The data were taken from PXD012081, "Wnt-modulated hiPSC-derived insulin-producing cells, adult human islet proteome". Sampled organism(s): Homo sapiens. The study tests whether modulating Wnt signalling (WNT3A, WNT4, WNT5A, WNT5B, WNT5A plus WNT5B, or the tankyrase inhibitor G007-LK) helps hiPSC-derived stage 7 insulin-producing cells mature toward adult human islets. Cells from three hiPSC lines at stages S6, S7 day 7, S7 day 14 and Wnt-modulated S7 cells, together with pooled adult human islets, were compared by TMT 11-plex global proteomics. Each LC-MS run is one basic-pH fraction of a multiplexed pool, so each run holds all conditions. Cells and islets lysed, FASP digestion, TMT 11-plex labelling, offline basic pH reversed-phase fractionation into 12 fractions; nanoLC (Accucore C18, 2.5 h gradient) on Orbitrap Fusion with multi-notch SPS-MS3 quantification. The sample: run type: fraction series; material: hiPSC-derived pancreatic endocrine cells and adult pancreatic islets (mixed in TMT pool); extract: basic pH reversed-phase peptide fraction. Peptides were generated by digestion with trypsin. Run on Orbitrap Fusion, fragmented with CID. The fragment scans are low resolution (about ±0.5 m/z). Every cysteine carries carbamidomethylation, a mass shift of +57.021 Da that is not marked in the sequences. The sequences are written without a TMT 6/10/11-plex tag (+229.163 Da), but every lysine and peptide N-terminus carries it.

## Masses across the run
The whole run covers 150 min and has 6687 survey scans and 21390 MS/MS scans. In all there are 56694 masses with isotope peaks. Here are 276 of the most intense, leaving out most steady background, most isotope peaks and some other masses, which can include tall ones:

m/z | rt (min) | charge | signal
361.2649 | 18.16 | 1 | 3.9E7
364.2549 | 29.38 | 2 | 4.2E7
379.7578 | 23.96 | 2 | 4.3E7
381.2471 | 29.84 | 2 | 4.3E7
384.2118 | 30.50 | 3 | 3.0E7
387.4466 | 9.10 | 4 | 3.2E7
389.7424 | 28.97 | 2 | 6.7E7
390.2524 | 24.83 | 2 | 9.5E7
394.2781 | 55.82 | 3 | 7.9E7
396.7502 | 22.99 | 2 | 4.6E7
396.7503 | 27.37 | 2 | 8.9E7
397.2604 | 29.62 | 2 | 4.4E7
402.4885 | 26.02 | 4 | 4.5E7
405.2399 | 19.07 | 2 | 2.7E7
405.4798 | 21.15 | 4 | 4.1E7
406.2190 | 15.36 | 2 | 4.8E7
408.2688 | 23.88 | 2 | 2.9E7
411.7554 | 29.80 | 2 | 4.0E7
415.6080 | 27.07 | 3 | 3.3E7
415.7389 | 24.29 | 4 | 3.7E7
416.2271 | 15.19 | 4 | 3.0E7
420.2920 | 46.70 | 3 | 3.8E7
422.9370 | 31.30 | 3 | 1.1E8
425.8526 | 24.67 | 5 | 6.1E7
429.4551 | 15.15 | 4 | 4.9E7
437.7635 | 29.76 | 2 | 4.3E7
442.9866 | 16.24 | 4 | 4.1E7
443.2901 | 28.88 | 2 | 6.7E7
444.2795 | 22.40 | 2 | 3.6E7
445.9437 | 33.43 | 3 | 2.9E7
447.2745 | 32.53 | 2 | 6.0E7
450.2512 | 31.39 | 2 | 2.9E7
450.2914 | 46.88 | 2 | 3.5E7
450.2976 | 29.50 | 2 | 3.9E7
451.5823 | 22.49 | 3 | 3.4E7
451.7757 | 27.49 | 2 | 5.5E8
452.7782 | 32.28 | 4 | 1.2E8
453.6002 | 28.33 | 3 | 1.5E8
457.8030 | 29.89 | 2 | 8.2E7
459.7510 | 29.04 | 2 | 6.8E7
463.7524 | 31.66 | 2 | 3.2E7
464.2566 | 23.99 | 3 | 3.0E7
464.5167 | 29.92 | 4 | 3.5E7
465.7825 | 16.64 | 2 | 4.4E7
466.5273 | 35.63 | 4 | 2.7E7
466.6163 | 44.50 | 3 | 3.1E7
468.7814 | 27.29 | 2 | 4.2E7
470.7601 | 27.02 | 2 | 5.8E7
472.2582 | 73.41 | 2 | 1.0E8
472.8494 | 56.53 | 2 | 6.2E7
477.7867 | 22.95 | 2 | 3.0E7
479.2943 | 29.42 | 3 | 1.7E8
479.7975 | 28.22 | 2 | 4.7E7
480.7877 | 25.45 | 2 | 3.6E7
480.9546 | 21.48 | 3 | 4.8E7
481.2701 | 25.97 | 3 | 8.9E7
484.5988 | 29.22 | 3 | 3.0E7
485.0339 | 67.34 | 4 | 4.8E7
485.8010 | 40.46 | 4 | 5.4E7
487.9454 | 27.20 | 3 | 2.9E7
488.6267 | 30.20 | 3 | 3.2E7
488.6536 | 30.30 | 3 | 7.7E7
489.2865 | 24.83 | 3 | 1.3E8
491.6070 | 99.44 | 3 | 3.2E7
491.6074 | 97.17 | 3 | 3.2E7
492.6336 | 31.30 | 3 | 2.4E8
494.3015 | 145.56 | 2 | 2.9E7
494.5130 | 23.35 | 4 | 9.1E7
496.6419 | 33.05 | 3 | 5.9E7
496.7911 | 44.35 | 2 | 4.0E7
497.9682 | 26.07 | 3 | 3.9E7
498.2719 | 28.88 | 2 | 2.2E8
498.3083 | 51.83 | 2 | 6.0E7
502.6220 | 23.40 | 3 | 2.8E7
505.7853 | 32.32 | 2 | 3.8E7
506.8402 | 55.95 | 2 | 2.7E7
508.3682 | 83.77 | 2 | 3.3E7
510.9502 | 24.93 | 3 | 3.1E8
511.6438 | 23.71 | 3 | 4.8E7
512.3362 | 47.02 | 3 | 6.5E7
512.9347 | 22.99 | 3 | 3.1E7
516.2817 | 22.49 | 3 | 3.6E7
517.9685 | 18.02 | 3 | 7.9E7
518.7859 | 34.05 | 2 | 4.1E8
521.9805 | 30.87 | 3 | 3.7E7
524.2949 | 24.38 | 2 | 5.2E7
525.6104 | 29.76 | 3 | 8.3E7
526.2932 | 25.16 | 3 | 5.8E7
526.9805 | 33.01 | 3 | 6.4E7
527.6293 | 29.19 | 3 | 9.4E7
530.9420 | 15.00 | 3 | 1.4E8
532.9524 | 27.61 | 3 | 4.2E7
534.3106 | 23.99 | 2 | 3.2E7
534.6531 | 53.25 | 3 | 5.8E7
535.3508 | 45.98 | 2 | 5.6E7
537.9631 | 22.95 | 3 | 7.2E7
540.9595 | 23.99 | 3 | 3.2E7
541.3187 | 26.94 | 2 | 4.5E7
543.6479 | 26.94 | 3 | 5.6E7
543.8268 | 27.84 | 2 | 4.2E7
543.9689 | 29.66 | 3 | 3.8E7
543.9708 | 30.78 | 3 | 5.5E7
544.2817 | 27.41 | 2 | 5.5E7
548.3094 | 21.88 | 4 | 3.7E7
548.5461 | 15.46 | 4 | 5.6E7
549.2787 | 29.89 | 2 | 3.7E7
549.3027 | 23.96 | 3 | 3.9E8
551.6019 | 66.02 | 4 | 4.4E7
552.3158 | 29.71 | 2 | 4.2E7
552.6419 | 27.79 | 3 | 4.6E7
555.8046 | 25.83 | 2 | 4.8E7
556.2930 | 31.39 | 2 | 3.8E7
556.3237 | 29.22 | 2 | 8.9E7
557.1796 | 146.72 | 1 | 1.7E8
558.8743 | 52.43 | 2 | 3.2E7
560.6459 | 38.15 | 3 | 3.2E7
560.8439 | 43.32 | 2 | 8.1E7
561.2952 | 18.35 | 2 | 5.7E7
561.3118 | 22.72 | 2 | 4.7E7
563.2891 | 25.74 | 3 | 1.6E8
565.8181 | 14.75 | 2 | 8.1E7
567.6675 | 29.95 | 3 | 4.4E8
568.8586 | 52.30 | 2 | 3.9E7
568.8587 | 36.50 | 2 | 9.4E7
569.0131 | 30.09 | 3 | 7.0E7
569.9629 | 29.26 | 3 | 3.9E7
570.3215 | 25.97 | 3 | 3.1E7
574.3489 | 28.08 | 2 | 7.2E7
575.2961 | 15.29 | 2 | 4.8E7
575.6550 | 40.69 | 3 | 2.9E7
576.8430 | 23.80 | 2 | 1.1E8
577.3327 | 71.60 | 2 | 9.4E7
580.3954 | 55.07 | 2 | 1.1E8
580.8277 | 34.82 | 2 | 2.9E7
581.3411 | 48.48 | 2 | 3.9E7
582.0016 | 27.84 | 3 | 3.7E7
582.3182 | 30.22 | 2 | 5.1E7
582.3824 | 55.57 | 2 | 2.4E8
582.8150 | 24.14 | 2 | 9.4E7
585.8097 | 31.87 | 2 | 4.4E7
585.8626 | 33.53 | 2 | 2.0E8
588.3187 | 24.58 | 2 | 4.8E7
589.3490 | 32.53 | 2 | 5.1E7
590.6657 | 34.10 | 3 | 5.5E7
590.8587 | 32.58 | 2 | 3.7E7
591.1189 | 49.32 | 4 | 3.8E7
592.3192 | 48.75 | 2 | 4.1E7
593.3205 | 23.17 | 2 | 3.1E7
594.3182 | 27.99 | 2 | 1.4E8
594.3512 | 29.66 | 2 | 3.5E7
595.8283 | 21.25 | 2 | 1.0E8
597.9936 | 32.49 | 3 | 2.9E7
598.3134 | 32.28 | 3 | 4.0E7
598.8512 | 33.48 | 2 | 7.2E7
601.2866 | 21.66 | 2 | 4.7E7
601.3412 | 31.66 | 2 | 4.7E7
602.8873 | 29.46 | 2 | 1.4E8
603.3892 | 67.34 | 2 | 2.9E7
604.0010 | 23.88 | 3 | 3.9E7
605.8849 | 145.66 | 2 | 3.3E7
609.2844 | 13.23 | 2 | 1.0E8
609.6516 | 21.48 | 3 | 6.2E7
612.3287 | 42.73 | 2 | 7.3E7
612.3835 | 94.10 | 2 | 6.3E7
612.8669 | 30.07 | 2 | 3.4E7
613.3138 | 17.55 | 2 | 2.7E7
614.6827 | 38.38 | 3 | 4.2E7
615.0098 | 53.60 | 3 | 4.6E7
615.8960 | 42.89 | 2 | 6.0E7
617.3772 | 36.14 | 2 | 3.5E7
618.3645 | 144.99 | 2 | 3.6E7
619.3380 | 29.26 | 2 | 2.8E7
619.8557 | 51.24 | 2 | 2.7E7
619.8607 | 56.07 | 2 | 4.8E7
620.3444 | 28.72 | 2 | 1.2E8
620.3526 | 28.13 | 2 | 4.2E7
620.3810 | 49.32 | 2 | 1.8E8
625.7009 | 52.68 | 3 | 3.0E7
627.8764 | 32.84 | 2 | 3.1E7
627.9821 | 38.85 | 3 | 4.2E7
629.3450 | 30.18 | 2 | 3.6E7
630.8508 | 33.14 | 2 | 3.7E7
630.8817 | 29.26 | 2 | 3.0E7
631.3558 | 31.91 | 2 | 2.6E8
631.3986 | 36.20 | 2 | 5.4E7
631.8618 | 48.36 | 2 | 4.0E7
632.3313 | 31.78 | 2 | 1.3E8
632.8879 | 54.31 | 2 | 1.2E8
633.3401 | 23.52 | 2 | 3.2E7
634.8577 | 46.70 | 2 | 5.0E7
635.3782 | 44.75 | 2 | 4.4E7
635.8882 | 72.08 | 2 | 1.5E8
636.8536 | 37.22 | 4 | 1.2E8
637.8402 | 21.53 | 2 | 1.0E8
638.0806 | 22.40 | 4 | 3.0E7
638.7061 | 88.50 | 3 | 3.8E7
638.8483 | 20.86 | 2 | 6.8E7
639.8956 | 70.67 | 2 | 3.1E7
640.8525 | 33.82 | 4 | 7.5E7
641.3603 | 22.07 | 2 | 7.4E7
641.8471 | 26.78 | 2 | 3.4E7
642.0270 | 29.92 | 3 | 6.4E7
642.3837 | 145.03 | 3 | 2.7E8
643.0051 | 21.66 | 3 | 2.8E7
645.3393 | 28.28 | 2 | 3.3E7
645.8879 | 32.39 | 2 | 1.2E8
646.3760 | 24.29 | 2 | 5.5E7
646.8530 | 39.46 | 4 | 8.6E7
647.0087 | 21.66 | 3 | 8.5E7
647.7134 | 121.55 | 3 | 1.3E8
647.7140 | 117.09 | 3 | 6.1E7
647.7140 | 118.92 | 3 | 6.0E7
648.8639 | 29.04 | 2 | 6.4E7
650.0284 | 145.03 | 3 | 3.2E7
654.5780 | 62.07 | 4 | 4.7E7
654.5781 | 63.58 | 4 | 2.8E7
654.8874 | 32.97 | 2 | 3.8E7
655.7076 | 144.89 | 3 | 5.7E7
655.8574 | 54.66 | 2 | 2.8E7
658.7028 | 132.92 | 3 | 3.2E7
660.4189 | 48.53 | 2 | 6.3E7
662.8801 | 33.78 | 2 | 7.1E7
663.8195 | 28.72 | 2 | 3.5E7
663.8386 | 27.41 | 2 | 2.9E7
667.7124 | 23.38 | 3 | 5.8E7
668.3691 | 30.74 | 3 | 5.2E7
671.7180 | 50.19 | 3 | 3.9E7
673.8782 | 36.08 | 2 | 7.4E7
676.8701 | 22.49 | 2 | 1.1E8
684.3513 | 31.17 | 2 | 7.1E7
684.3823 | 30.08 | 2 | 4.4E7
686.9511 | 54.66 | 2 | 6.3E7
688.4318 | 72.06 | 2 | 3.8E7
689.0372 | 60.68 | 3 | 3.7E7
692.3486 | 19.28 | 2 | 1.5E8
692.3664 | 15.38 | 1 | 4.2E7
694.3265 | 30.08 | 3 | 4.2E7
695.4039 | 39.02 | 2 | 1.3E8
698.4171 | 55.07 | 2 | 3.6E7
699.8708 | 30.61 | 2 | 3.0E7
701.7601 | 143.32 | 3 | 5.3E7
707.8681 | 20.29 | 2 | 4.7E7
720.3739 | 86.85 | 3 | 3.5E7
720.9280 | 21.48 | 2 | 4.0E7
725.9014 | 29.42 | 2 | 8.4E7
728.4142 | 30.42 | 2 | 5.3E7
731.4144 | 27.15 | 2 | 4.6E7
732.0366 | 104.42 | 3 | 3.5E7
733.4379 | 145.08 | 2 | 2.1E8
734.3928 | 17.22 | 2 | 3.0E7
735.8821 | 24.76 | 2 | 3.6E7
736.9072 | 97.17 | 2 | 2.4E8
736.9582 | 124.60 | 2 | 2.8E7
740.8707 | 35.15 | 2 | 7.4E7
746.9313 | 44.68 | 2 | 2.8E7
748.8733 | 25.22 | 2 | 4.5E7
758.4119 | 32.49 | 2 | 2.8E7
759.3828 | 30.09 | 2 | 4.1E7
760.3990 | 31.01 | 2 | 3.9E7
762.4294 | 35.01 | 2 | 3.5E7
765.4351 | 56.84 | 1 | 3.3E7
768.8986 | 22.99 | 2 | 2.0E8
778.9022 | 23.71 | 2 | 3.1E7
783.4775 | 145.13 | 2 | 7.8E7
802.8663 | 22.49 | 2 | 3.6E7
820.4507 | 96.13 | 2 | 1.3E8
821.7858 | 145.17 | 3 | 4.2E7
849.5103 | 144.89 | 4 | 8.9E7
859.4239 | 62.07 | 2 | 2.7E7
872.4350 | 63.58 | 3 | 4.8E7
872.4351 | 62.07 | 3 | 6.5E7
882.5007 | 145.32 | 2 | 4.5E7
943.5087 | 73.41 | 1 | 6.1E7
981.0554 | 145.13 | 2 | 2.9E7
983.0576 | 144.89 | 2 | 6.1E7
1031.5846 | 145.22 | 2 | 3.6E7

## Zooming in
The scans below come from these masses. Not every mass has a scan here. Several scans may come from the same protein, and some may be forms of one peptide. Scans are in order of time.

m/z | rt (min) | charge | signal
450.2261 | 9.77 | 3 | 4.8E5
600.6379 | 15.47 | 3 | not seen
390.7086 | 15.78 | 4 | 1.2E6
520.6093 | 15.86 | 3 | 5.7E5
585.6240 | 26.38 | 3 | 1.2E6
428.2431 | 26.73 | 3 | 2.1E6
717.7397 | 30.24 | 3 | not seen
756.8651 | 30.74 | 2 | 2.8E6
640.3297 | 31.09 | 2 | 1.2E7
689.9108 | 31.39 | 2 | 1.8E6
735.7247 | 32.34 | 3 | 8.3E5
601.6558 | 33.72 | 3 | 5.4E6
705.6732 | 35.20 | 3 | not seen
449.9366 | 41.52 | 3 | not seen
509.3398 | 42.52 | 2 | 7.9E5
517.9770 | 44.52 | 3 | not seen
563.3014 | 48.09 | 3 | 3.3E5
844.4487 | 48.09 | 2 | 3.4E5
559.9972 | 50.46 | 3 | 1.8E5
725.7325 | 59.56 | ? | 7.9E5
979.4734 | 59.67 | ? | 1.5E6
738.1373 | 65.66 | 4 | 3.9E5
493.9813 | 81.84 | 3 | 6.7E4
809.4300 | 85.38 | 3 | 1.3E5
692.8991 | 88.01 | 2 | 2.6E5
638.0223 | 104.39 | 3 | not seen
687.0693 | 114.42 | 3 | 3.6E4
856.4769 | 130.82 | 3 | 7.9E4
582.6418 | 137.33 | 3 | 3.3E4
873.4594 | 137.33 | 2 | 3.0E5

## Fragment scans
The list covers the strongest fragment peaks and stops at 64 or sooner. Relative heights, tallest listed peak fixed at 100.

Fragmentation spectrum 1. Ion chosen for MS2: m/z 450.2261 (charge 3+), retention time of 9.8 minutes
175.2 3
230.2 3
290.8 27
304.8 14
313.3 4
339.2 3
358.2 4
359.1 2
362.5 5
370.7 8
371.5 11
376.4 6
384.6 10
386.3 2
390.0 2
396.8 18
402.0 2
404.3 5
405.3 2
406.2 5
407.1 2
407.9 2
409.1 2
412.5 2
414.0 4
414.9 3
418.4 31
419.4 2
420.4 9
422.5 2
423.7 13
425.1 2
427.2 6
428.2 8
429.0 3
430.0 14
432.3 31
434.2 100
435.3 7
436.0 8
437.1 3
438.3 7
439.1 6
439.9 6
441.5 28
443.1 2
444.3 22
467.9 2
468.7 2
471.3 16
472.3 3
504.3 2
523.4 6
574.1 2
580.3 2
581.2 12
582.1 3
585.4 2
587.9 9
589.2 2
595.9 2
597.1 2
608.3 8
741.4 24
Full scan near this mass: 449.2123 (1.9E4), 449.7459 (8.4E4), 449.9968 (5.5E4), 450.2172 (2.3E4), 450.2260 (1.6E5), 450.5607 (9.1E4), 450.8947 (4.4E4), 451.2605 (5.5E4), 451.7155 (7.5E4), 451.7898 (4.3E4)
Assigned peaks: 175.2: y(1), 418.4: y(3), 581.2: y(4), 741.4: y(5), 371.5: y(5)++, 439.9: y(6)++, 358.2: b(1), 471.3: b(2), 608.3: b(3), 304.8: b(3)++, 384.6: b(4)++, 523.4: b(6)++, 587.9: b(7)++, 444.3: prec-H2O+++, 419.4: y(3) 13C, 472.3: b(2) 13C, 582.1: y(4) 13C
Candidates:
  QLHCYNER (confidence 0.99)

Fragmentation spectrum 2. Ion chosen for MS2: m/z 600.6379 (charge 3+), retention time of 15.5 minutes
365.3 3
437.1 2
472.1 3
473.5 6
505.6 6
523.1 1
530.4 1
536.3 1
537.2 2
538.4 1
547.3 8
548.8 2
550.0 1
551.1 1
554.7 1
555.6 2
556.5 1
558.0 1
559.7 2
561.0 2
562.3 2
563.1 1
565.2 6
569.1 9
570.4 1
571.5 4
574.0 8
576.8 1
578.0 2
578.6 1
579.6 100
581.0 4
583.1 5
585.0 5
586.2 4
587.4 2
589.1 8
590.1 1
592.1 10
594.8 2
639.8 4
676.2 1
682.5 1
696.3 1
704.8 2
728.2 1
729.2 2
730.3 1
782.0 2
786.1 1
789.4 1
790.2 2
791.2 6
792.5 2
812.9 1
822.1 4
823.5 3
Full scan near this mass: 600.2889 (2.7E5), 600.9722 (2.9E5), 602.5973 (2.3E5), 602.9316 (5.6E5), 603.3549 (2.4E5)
Assigned peaks: 547.3: b(3), 365.3: a(1)
Candidates:
  YGPEDKENM(ox)SR (confidence 0.90)

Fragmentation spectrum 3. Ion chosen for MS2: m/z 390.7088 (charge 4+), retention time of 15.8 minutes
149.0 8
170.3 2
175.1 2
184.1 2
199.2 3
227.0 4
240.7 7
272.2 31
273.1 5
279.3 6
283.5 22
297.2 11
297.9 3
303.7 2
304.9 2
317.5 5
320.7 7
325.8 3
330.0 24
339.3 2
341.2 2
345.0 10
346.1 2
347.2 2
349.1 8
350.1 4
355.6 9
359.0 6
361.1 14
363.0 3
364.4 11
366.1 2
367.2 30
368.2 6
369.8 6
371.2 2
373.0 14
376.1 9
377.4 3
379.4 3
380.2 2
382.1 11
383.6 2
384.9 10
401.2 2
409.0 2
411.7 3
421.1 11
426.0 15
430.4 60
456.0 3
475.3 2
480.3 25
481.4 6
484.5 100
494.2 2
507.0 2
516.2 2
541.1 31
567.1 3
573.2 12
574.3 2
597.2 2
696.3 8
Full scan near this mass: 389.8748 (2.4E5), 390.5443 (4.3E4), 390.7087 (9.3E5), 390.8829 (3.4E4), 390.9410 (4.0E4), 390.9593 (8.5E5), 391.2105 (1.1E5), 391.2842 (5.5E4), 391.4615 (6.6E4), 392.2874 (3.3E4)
Assigned peaks: 175.1: y(1), 272.2: y(2), 401.2: y(3), 516.2: y(4), 573.2: y(5), 355.6: y(6)++, 484.5: y(9)++, 541.1: y(10)++, 367.2: b(1), 480.3: b(2), 297.2: b(3)++, 426.0: b(6)++, 330.0: b(7)+++, 430.4: b(10)+++, 361.1: y(10)+++ or b(5)++, 368.2: b(1) 13C, 481.4: b(2) 13C, 574.3: y(5) 13C
Candidates:
  HLLGAEHGDEPR (confidence 0.99)

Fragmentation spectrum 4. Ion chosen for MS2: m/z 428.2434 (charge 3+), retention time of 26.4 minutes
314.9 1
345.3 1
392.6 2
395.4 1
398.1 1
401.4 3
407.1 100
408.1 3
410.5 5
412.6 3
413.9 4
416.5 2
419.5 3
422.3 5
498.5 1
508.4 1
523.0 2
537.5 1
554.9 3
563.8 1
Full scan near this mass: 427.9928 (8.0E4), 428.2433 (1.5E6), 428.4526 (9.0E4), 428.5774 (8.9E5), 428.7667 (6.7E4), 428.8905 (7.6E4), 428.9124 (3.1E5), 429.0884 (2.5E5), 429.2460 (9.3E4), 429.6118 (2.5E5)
Assigned peaks: 554.9: b(7)++
Candidates:
  RLEM(ox)YGIR (confidence 0.90)

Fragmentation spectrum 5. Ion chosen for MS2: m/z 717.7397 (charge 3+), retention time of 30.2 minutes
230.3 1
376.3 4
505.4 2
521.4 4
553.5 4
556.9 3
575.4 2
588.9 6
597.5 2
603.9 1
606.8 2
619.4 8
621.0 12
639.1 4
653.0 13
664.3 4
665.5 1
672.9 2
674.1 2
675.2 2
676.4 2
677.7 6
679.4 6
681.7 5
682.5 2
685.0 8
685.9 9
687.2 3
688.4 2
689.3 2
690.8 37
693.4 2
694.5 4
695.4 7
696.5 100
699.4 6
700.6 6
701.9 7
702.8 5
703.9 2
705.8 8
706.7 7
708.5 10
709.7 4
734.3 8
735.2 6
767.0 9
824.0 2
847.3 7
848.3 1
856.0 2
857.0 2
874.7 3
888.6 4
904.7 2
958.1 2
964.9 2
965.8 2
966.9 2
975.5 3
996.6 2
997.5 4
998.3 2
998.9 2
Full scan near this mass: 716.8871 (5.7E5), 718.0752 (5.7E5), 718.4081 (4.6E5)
Assigned peaks: 376.3: y(1), 619.4: y(3), 734.3: y(4), 975.5: y(6), 674.1: y(10)++, 553.5: b(6)++, 588.9: b(7)++, 653.0: b(8)++, 767.0: b(10)++, 888.6: b(12)++
Candidates:
  KAM(ox)VSNAQLDNEK (confidence 0.99)

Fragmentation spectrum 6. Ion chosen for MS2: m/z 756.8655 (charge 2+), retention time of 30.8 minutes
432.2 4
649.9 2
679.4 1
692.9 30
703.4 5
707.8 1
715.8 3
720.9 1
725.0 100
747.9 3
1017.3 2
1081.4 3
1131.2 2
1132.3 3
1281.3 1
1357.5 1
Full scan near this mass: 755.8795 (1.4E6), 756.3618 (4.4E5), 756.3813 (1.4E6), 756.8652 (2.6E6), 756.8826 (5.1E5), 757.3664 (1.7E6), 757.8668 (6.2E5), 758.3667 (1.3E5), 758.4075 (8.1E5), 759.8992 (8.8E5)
Assigned peaks: 432.2: y(4), 1081.4: b(7), 747.9: prec-H2O++
Candidates:
  M(ox)SEIM(ox)IDAEGR (confidence 0.60)

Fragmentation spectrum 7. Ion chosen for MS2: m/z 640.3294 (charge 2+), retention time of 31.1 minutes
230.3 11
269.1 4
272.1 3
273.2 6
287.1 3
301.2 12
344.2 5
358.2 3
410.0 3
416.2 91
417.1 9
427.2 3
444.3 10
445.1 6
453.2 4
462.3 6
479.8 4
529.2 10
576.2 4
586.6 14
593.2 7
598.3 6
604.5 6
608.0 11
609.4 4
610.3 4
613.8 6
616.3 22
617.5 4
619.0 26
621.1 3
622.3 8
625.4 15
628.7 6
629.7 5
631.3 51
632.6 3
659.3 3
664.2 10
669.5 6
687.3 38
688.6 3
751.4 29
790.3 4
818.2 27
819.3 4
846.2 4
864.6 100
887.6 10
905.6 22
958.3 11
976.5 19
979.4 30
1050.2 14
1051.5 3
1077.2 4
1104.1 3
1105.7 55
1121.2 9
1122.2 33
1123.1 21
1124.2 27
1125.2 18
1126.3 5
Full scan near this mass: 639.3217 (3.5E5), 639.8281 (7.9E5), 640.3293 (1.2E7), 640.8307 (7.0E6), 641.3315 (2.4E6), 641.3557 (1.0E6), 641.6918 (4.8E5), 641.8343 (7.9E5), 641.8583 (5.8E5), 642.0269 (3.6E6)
Assigned peaks: 462.3: y(4), 593.2: y(5), 664.2: y(6), 751.4: y(7), 864.6: y(8), 979.4: y(9), 301.2: b(1), 416.2: b(2), 529.2: b(3), 616.3: b(4), 687.3: b(5), 818.2: b(6), 905.6: b(7), 976.5: b(8), 1105.7: b(9), 287.1: y(2)-NH3, 358.2: y(3)-NH3, 444.3: y(4)-H2O, 576.2: y(5)-NH3, 598.3: b(4)-H2O, 669.5: b(5)-H2O, 887.6: b(7)-H2O, 273.2: a(1), 631.3: prec-H2O++, 417.1: b(2) 13C, 617.5: b(4) 13C, 819.3: b(6) 13C
Candidates:
  ADLSAMSAER (confidence 0.99)

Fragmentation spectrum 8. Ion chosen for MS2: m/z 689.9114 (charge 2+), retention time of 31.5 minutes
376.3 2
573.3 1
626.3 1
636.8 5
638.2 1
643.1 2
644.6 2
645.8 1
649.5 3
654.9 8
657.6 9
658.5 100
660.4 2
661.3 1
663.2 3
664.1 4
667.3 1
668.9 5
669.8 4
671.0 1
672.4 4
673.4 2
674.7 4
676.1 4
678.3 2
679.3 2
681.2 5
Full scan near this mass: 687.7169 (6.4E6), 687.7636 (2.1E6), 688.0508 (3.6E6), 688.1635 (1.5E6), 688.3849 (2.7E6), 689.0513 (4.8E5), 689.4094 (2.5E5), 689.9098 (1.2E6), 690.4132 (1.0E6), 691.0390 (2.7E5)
Assigned peaks: 672.4: b(5), 673.4: b(5) 13C
Candidates:
  ASGQVM(ox)ALK (confidence 0.90)

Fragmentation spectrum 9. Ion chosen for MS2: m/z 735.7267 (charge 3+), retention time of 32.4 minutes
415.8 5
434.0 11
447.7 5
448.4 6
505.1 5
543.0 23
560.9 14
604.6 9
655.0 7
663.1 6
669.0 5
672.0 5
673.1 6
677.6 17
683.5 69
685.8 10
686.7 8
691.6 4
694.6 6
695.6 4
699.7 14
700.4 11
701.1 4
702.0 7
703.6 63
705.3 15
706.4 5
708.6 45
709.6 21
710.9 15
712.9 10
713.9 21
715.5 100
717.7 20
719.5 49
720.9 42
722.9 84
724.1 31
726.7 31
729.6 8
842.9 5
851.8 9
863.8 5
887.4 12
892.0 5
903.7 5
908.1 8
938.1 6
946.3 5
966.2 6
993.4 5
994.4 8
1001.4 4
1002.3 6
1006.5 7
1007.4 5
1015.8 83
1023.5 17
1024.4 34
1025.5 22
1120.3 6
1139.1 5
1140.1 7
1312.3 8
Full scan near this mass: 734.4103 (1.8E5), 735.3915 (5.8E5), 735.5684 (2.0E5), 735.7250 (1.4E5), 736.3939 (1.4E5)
Assigned peaks: 543.0: y(9)++, 447.7: b(3)++, 560.9: b(5)++, 604.6: b(6)++, 685.8: b(7)++, 851.8: b(10)++, 887.4: b(11)++, 1015.8: b(13)++, 719.5: a(2), 677.6: b(13)+++ or b(7)-NH3++
Candidates:
  KCFPESYTTEATRR at M+1 (confidence 0.95)

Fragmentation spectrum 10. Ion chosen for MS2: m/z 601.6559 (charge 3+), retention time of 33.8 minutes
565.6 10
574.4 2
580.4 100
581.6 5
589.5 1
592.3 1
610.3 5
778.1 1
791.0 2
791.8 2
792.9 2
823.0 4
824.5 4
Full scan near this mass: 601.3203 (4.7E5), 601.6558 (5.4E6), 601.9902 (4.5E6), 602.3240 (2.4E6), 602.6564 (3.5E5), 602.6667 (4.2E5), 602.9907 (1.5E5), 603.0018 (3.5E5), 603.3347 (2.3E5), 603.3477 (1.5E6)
Assigned peaks: 610.3: y(3)
Candidates:
  TYM(ox)RPSPDFSK (confidence 0.60)

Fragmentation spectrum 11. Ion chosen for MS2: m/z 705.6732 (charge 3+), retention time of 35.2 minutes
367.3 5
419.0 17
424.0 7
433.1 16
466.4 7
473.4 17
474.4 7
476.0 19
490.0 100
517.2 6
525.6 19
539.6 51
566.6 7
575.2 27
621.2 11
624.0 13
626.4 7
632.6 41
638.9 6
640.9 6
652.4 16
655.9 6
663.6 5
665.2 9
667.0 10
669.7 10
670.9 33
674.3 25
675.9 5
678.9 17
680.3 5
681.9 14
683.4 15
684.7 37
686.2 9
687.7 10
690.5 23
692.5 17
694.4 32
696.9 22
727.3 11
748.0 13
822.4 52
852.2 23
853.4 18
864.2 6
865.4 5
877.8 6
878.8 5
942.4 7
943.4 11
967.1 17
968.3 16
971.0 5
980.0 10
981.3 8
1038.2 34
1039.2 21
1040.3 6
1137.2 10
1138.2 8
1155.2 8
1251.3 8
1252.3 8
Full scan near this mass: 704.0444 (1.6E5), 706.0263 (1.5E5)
Assigned peaks: 621.2: y(5), 852.2: y(7), 967.1: y(8), 1038.2: y(9), 1137.2: y(10), 1251.3: y(11), 694.4: y(12)++, 367.3: b(1), 727.3: b(4), 864.2: b(5), 490.0: b(6)++, 539.6: b(7)++, 575.2: b(8)++, 632.6: b(9)++, 748.0: b(11)++, 877.8: b(13)++, 942.4: b(14)++, 971.0: b(15)++, 1039.2: y(9) 13C, 1138.2: y(10) 13C
Candidates:
  HVCTHNVADCAFLEGR (confidence 0.99)

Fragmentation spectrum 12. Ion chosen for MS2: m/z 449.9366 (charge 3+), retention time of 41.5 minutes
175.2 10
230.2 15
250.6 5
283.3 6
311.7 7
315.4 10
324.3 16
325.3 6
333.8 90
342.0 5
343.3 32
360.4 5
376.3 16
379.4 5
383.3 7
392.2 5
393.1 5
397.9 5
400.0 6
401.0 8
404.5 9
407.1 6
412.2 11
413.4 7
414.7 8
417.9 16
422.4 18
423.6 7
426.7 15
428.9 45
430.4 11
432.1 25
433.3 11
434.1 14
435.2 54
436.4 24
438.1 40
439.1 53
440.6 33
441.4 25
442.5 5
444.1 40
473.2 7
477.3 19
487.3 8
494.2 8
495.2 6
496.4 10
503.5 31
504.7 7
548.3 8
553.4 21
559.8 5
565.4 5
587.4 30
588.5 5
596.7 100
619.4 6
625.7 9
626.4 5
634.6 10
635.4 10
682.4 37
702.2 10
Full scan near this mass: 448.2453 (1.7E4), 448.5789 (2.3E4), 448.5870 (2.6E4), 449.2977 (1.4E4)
Assigned peaks: 175.2: y(1), 565.4: y(4), 283.3: y(4)++, 333.8: y(5)++, 503.5: y(8)++, 343.3: b(1), 553.4: b(3), 682.4: b(4), 587.4: b(8)++, 477.3: y(3)-NH3, 315.4: a(1), 444.1: prec-H2O+++
Candidates:
  LPLETAYRR (confidence 0.99)

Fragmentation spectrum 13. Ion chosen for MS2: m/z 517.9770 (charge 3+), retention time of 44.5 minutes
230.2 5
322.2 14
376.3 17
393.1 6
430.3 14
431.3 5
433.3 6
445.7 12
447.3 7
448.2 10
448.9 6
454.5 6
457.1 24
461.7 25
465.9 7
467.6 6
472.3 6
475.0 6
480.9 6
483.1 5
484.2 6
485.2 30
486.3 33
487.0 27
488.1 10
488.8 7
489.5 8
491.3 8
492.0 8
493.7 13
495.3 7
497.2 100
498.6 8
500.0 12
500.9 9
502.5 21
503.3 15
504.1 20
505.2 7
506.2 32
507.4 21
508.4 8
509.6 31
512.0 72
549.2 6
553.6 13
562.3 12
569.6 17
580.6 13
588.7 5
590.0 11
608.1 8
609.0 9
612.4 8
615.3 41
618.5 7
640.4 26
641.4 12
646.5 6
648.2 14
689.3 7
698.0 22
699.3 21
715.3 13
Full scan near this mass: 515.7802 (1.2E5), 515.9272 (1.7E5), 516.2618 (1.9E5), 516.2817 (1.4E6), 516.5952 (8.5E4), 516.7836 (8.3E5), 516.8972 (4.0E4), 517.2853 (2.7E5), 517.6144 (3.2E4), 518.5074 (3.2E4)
Assigned peaks: 618.5: y(11)++, 430.3: b(2), 640.4: b(4), 506.2: b(8)++, 497.2: b(8)-H2O++, 512.0: prec-H2O+++, 431.3: b(2) 13C
Candidates:
  SLPLPSSVNRPR (confidence 0.65)
  YIASLVNADK (confidence 0.05)
The fragments do not clearly separate these candidates.

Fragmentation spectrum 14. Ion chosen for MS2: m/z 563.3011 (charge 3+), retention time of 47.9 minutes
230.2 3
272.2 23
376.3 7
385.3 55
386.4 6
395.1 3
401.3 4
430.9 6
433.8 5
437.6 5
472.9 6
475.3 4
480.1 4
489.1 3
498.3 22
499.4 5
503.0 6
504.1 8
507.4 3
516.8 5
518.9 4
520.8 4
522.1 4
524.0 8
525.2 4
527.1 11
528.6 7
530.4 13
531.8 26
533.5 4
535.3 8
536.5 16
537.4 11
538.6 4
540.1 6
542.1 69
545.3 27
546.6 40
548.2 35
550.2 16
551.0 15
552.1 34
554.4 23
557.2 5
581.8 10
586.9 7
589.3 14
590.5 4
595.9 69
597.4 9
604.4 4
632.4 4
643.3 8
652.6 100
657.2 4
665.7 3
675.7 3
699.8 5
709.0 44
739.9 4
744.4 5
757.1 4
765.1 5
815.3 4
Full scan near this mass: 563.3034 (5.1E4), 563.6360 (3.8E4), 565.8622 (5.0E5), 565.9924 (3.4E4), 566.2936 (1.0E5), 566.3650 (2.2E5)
Assigned peaks: 272.2: y(2), 385.3: y(3), 498.3: y(4), 597.4: y(5), 744.4: y(6), 550.2: y(9)++, 589.3: b(4), 815.3: b(6), 546.6: b(8)++, 595.9: b(9)++, 652.6: b(10)++, 709.0: b(11)++, 386.4: y(3) 13C, 499.4: y(4) 13C, 590.5: b(4) 13C
Candidates:
  QSGSPEEM(ox)VLLPR (confidence 0.99)

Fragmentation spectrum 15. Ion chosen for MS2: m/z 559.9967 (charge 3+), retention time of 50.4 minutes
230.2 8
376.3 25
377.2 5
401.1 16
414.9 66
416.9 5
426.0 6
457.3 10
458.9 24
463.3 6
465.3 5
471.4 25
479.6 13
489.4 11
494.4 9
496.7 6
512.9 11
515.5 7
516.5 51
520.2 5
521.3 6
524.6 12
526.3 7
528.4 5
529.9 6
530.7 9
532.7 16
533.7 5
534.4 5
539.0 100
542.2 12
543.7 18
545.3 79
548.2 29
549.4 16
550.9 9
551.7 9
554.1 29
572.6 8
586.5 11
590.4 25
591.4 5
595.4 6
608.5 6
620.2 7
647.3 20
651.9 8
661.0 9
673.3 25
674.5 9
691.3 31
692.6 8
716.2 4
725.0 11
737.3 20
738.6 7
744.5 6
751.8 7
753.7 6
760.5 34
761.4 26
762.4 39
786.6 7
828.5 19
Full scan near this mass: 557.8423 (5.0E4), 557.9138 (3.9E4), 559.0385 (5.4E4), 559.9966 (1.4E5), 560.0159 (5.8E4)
Assigned peaks: 376.3: y(1), 489.4: y(2), 590.4: y(3), 737.3: y(4), 426.0: y(5)++, 494.4: y(6)++, 529.9: y(7)++, 661.0: y(9)++, 521.3: b(2), 620.2: b(3), 691.3: b(4), 828.5: b(5), 414.9: b(5)++, 471.4: b(6)++, 545.3: b(7)++, 595.4: b(8)++, 673.3: b(4)-H2O, 586.5: b(8)-H2O++, 554.1: prec-H2O+++, 377.2: y(1) 13C, 591.4: y(3) 13C
Candidates:
  QYVAHIM(ox)TLK (confidence 0.99)

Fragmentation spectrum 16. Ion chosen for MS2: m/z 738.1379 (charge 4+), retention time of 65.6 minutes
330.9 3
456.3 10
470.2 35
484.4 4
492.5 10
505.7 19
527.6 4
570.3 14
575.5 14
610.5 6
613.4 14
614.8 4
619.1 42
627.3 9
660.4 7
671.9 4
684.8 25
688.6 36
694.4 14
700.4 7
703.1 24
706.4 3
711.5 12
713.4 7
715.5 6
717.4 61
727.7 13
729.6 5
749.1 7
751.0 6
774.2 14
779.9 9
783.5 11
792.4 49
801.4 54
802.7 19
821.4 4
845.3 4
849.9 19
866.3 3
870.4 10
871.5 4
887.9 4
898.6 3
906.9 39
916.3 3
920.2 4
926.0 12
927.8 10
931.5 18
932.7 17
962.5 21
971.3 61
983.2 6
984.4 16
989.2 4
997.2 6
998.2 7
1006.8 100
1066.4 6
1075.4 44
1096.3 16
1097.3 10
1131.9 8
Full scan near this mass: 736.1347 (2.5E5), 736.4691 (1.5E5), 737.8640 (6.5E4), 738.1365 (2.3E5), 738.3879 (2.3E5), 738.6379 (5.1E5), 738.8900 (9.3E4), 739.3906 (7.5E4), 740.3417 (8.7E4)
Assigned peaks: 613.4: y(5), 700.4: y(6), 870.4: y(8), 727.7: y(11)++, 792.4: y(12)++, 849.9: y(13)++, 906.9: y(14)++, 971.3: y(15)++, 1006.8: y(16)++, 1075.4: y(17)++, 717.4: y(17)+++, 1131.9: y(18)++, 575.5: b(3), 688.6: b(4), 801.4: b(5), 470.2: b(6)++, 505.7: b(7)++, 684.8: b(10)++, 927.8: b(12)++, 619.1: b(12)+++, 694.4: b(14)+++, 779.9: b(17)+++, 926.0: b(21)+++, 871.5: y(8) 13C
Candidates:
  GQCIIHAENDEKPEGLSPNLNR (confidence 0.99)

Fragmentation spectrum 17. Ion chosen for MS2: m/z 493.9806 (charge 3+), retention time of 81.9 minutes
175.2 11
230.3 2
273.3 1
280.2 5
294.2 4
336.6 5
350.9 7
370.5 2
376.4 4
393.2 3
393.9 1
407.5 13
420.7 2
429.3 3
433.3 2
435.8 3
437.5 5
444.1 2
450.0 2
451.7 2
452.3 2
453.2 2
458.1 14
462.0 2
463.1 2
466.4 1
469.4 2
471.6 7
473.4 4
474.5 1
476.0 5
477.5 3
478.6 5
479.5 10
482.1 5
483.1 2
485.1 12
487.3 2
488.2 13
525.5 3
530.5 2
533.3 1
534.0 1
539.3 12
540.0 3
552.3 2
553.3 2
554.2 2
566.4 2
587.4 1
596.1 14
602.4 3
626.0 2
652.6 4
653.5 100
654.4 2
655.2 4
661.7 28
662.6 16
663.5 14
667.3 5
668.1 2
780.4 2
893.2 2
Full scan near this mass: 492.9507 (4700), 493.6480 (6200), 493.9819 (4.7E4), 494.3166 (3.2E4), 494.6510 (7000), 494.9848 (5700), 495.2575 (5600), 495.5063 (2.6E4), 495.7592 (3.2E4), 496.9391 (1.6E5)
Assigned peaks: 175.2: y(1), 667.3: y(5), 780.4: y(6), 294.2: b(1)++, 350.9: b(2)++, 407.5: b(3)++, 458.1: b(4)++, 539.3: b(5)++, 596.1: b(6)++, 653.5: b(7)++, 488.2: prec-H2O+++, 668.1: y(5) 13C
Candidates:
  KLLTYLDR (confidence 0.99)

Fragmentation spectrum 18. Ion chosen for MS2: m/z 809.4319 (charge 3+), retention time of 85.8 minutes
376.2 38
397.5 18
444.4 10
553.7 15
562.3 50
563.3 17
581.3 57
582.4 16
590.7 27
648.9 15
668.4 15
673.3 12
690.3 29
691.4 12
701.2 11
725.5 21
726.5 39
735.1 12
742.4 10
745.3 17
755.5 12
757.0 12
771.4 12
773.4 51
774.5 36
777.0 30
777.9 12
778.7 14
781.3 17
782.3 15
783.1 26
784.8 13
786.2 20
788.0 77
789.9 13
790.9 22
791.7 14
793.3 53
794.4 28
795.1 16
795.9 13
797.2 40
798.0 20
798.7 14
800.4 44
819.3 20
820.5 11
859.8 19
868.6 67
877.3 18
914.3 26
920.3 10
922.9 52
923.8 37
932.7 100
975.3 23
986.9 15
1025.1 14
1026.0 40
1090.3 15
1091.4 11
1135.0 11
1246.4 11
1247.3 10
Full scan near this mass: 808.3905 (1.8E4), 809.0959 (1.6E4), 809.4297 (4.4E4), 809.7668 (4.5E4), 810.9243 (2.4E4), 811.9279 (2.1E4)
Assigned peaks: no assignments
Candidates: unidentified

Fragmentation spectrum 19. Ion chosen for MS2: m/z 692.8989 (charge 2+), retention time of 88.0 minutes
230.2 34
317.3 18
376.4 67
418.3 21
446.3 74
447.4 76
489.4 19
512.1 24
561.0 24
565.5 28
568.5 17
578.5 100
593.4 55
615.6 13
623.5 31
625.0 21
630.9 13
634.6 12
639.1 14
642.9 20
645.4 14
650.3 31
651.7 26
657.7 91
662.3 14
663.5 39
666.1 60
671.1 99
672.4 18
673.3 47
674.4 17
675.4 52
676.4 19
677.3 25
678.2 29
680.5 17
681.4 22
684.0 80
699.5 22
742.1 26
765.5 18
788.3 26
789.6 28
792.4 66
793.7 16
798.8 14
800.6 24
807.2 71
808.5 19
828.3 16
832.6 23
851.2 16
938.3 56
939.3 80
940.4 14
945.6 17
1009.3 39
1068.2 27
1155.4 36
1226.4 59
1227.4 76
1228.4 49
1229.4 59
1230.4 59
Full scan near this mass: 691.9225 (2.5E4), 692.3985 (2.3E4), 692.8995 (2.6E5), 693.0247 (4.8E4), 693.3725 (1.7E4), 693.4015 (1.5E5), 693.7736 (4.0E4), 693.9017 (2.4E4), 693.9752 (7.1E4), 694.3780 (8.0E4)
Assigned peaks: 376.4: y(1), 447.4: y(2), 578.5: y(3), 792.4: y(5), 939.3: y(6), 317.3: b(1), 446.3: b(2), 593.4: b(3), 789.6: b(5)-H2O, 418.3: a(2), 565.5: a(3), 684.0: prec-H2O++, 940.4: y(6) 13C
Candidates:
  SEFTLMAK (confidence 0.99)

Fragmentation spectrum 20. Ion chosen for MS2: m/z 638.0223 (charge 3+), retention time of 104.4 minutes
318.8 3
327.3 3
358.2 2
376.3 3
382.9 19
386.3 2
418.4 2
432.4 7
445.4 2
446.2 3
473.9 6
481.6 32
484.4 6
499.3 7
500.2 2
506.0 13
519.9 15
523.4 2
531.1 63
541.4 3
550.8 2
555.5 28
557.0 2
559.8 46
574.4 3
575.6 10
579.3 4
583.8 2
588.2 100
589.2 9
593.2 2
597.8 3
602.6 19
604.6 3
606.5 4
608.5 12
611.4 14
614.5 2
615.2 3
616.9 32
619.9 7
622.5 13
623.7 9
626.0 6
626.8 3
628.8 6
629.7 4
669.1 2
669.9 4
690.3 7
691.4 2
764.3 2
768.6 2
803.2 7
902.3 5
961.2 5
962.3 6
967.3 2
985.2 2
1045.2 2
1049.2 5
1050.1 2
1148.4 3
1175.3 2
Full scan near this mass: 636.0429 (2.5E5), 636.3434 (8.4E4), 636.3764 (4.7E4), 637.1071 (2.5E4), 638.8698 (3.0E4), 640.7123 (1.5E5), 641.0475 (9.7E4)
Assigned peaks: 690.3: y(6), 902.3: y(8), 386.3: b(2), 499.3: b(3), 382.9: b(5)++, 506.0: b(7)++, 555.5: b(8)++, 608.5: a(4), 500.2: b(3) 13C, 691.4: y(6) 13C
Candidates:
  GVLHQVM(ox)VLDSEALR (confidence 0.99)

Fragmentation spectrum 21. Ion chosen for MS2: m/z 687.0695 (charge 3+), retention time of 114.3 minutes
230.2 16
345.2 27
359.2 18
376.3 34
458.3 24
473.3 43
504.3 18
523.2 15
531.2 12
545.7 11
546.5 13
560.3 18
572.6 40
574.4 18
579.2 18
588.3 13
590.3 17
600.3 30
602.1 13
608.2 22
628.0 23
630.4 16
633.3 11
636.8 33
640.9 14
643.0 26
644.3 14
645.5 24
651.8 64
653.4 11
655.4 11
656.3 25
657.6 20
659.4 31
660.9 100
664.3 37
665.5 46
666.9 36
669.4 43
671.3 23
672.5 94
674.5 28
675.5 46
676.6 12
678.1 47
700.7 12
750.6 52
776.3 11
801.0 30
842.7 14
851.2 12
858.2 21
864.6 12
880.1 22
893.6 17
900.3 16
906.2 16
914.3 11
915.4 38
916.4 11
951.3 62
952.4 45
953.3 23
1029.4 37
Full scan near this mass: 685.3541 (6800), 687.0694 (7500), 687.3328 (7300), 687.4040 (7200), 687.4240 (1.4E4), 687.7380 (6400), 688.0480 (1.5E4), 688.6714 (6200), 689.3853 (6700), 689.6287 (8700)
Assigned peaks: 376.3: y(1), 645.5: y(3), 915.4: y(5), 672.5: b(4), 523.2: b(7)++, 842.7: b(12)++, 359.2: y(1)-NH3, 531.2: a(3), 572.6: b(8)++ or y(7)++
Candidates:
  VTELEDEVRNLRK (confidence 0.95)

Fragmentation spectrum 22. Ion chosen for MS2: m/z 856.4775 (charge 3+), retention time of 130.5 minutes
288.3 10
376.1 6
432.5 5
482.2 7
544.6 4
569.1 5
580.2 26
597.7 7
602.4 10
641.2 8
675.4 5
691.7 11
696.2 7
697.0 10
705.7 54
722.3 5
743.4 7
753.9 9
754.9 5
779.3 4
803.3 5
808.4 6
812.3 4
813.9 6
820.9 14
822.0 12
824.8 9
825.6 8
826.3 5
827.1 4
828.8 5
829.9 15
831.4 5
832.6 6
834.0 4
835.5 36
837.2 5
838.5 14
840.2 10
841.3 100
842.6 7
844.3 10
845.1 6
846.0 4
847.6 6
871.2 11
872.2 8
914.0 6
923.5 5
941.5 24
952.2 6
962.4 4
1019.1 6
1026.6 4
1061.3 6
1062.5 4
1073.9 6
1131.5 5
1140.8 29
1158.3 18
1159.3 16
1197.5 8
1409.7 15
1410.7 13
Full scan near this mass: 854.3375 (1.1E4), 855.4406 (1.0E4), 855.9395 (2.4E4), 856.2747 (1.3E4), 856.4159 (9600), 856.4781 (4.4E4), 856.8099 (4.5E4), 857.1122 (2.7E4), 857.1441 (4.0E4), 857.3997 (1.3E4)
Assigned peaks: 288.3: y(2), 722.3: y(6), 1158.3: y(10), 580.2: y(10)++, 803.3: y(15)++, 432.5: b(3)++, 641.2: b(8)++, 1409.7: b(9), 705.7: b(9)++, 753.9: b(10)++, 923.5: b(13)++, 952.2: b(14)++, 1140.8: b(17)++, 835.5: y(7) or a(3), 844.3: y(16)-H2O++ or y(16)-NH3++, 1159.3: y(10) 13C, 1410.7: b(9) 13C
Candidates:
  KYIVSSGSEPPELGYVDIR (confidence 0.99)

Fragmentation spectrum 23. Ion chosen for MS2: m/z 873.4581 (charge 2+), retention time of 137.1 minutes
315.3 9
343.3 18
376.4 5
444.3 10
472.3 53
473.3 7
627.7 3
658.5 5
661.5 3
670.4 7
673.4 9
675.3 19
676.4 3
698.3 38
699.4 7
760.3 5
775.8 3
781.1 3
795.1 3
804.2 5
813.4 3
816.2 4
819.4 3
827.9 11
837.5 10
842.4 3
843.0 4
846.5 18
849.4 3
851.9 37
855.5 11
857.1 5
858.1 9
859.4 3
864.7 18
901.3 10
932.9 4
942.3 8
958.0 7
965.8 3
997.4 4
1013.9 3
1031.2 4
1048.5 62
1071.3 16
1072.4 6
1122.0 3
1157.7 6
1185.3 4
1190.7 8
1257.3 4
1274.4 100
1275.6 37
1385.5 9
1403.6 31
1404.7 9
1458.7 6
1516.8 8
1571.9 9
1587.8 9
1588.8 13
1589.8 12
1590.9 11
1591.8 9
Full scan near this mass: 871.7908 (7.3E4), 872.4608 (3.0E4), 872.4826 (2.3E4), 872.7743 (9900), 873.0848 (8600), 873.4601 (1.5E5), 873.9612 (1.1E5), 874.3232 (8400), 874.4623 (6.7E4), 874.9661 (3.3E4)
Assigned peaks: 675.3: y(5), 804.2: y(6), 1048.5: y(8), 1274.4: y(10), 1403.6: y(11), 343.3: b(1), 472.3: b(2), 698.3: b(4), 942.3: b(6), 1071.3: b(7), 1458.7: b(10), 1571.9: b(11), 1385.5: y(11)-H2O, 315.3: a(1), 444.3: a(2), 670.4: a(4), 864.7: prec-H2O++, 473.3: b(2) 13C, 676.4: y(5) 13C, 699.4: b(4) 13C, 1072.4: b(7) 13C, 1404.7: y(11) 13C
Candidates:
  IEPEPFENCLLR (confidence 0.99)

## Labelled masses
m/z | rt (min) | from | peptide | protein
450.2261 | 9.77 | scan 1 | QLHCYNER | NBAS
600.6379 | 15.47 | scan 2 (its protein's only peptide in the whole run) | YGPEDKENM(ox)SR | ENPP4 (rests on one peptide)
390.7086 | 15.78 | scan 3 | HLLGAEHGDEPR | WDR18
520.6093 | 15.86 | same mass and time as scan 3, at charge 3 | HLLGAEHGDEPR | WDR18
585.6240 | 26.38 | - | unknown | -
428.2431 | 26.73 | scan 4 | RLEM(ox)YGIR | FARP1
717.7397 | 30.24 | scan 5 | KAM(ox)VSNAQLDNEK | LRRFIP1 (or a close relative)
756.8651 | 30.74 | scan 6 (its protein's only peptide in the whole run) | M(ox)SEIM(ox)IDAEGR (uncertain) | DPP8, if the peptide is right (rests on one peptide)
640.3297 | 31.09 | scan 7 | ADLSAMSAER | SERPINB9
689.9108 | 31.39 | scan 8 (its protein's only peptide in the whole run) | ASGQVM(ox)ALK | TESK2 (rests on one peptide)
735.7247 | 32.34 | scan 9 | KCFPESYTTEATRR at M+1 | BLMH
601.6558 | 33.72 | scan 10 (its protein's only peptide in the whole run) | TYM(ox)RPSPDFSK (uncertain) | TDP1, if the peptide is right (rests on one peptide)
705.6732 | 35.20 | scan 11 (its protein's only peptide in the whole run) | HVCTHNVADCAFLEGR | PLXNA1 (rests on one peptide)
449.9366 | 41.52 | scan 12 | LPLETAYRR | EPPK1
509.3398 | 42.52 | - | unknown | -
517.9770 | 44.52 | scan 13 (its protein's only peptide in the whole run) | SLPLPSSVNRPR (uncertain) | CENPM, if the peptide is right (rests on one peptide)
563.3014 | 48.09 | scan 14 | QSGSPEEM(ox)VLLPR | VPS13C
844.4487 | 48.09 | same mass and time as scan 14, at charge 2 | QSGSPEEM(ox)VLLPR | VPS13C
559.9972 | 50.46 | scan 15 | QYVAHIM(ox)TLK | VPS13C
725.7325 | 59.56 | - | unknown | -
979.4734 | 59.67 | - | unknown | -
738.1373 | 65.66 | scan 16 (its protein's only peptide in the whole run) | GQCIIHAENDEKPEGLSPNLNR | AFP (rests on one peptide)
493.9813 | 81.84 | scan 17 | KLLTYLDR | NBAS
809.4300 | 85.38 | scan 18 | unknown | -
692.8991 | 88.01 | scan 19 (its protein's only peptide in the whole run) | SEFTLMAK | STX5 (rests on one peptide)
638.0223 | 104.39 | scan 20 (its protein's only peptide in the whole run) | GVLHQVM(ox)VLDSEALR | DNAJC11 (rests on one peptide)
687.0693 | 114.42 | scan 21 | VTELEDEVRNLRK | WDR18
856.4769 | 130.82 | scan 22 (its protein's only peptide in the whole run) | KYIVSSGSEPPELGYVDIR | JADE1 (rests on one peptide)
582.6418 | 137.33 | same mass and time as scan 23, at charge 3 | IEPEPFENCLLR | GSS
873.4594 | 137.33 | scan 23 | IEPEPFENCLLR | GSS

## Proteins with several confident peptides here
- Scans 1 and 17: 2 peptides of NBAS subunit of NRZ tethering complex (NBAS, A2RRP1). These scans cover residues 687-694 and 1631-1638 of its 2371 residues.
- Scans 3 and 21: 2 peptides of WD repeat-containing protein 18 (WDR18, Q9BV38). These scans cover residues 342-353 and 402-414 of its 432 residues.
- Scans 14 and 15: 2 peptides of Intermembrane lipid transfer protein VPS13C (VPS13C, Q709C8). These scans cover residues 526-535 and 2992-3004 of its 3753 residues.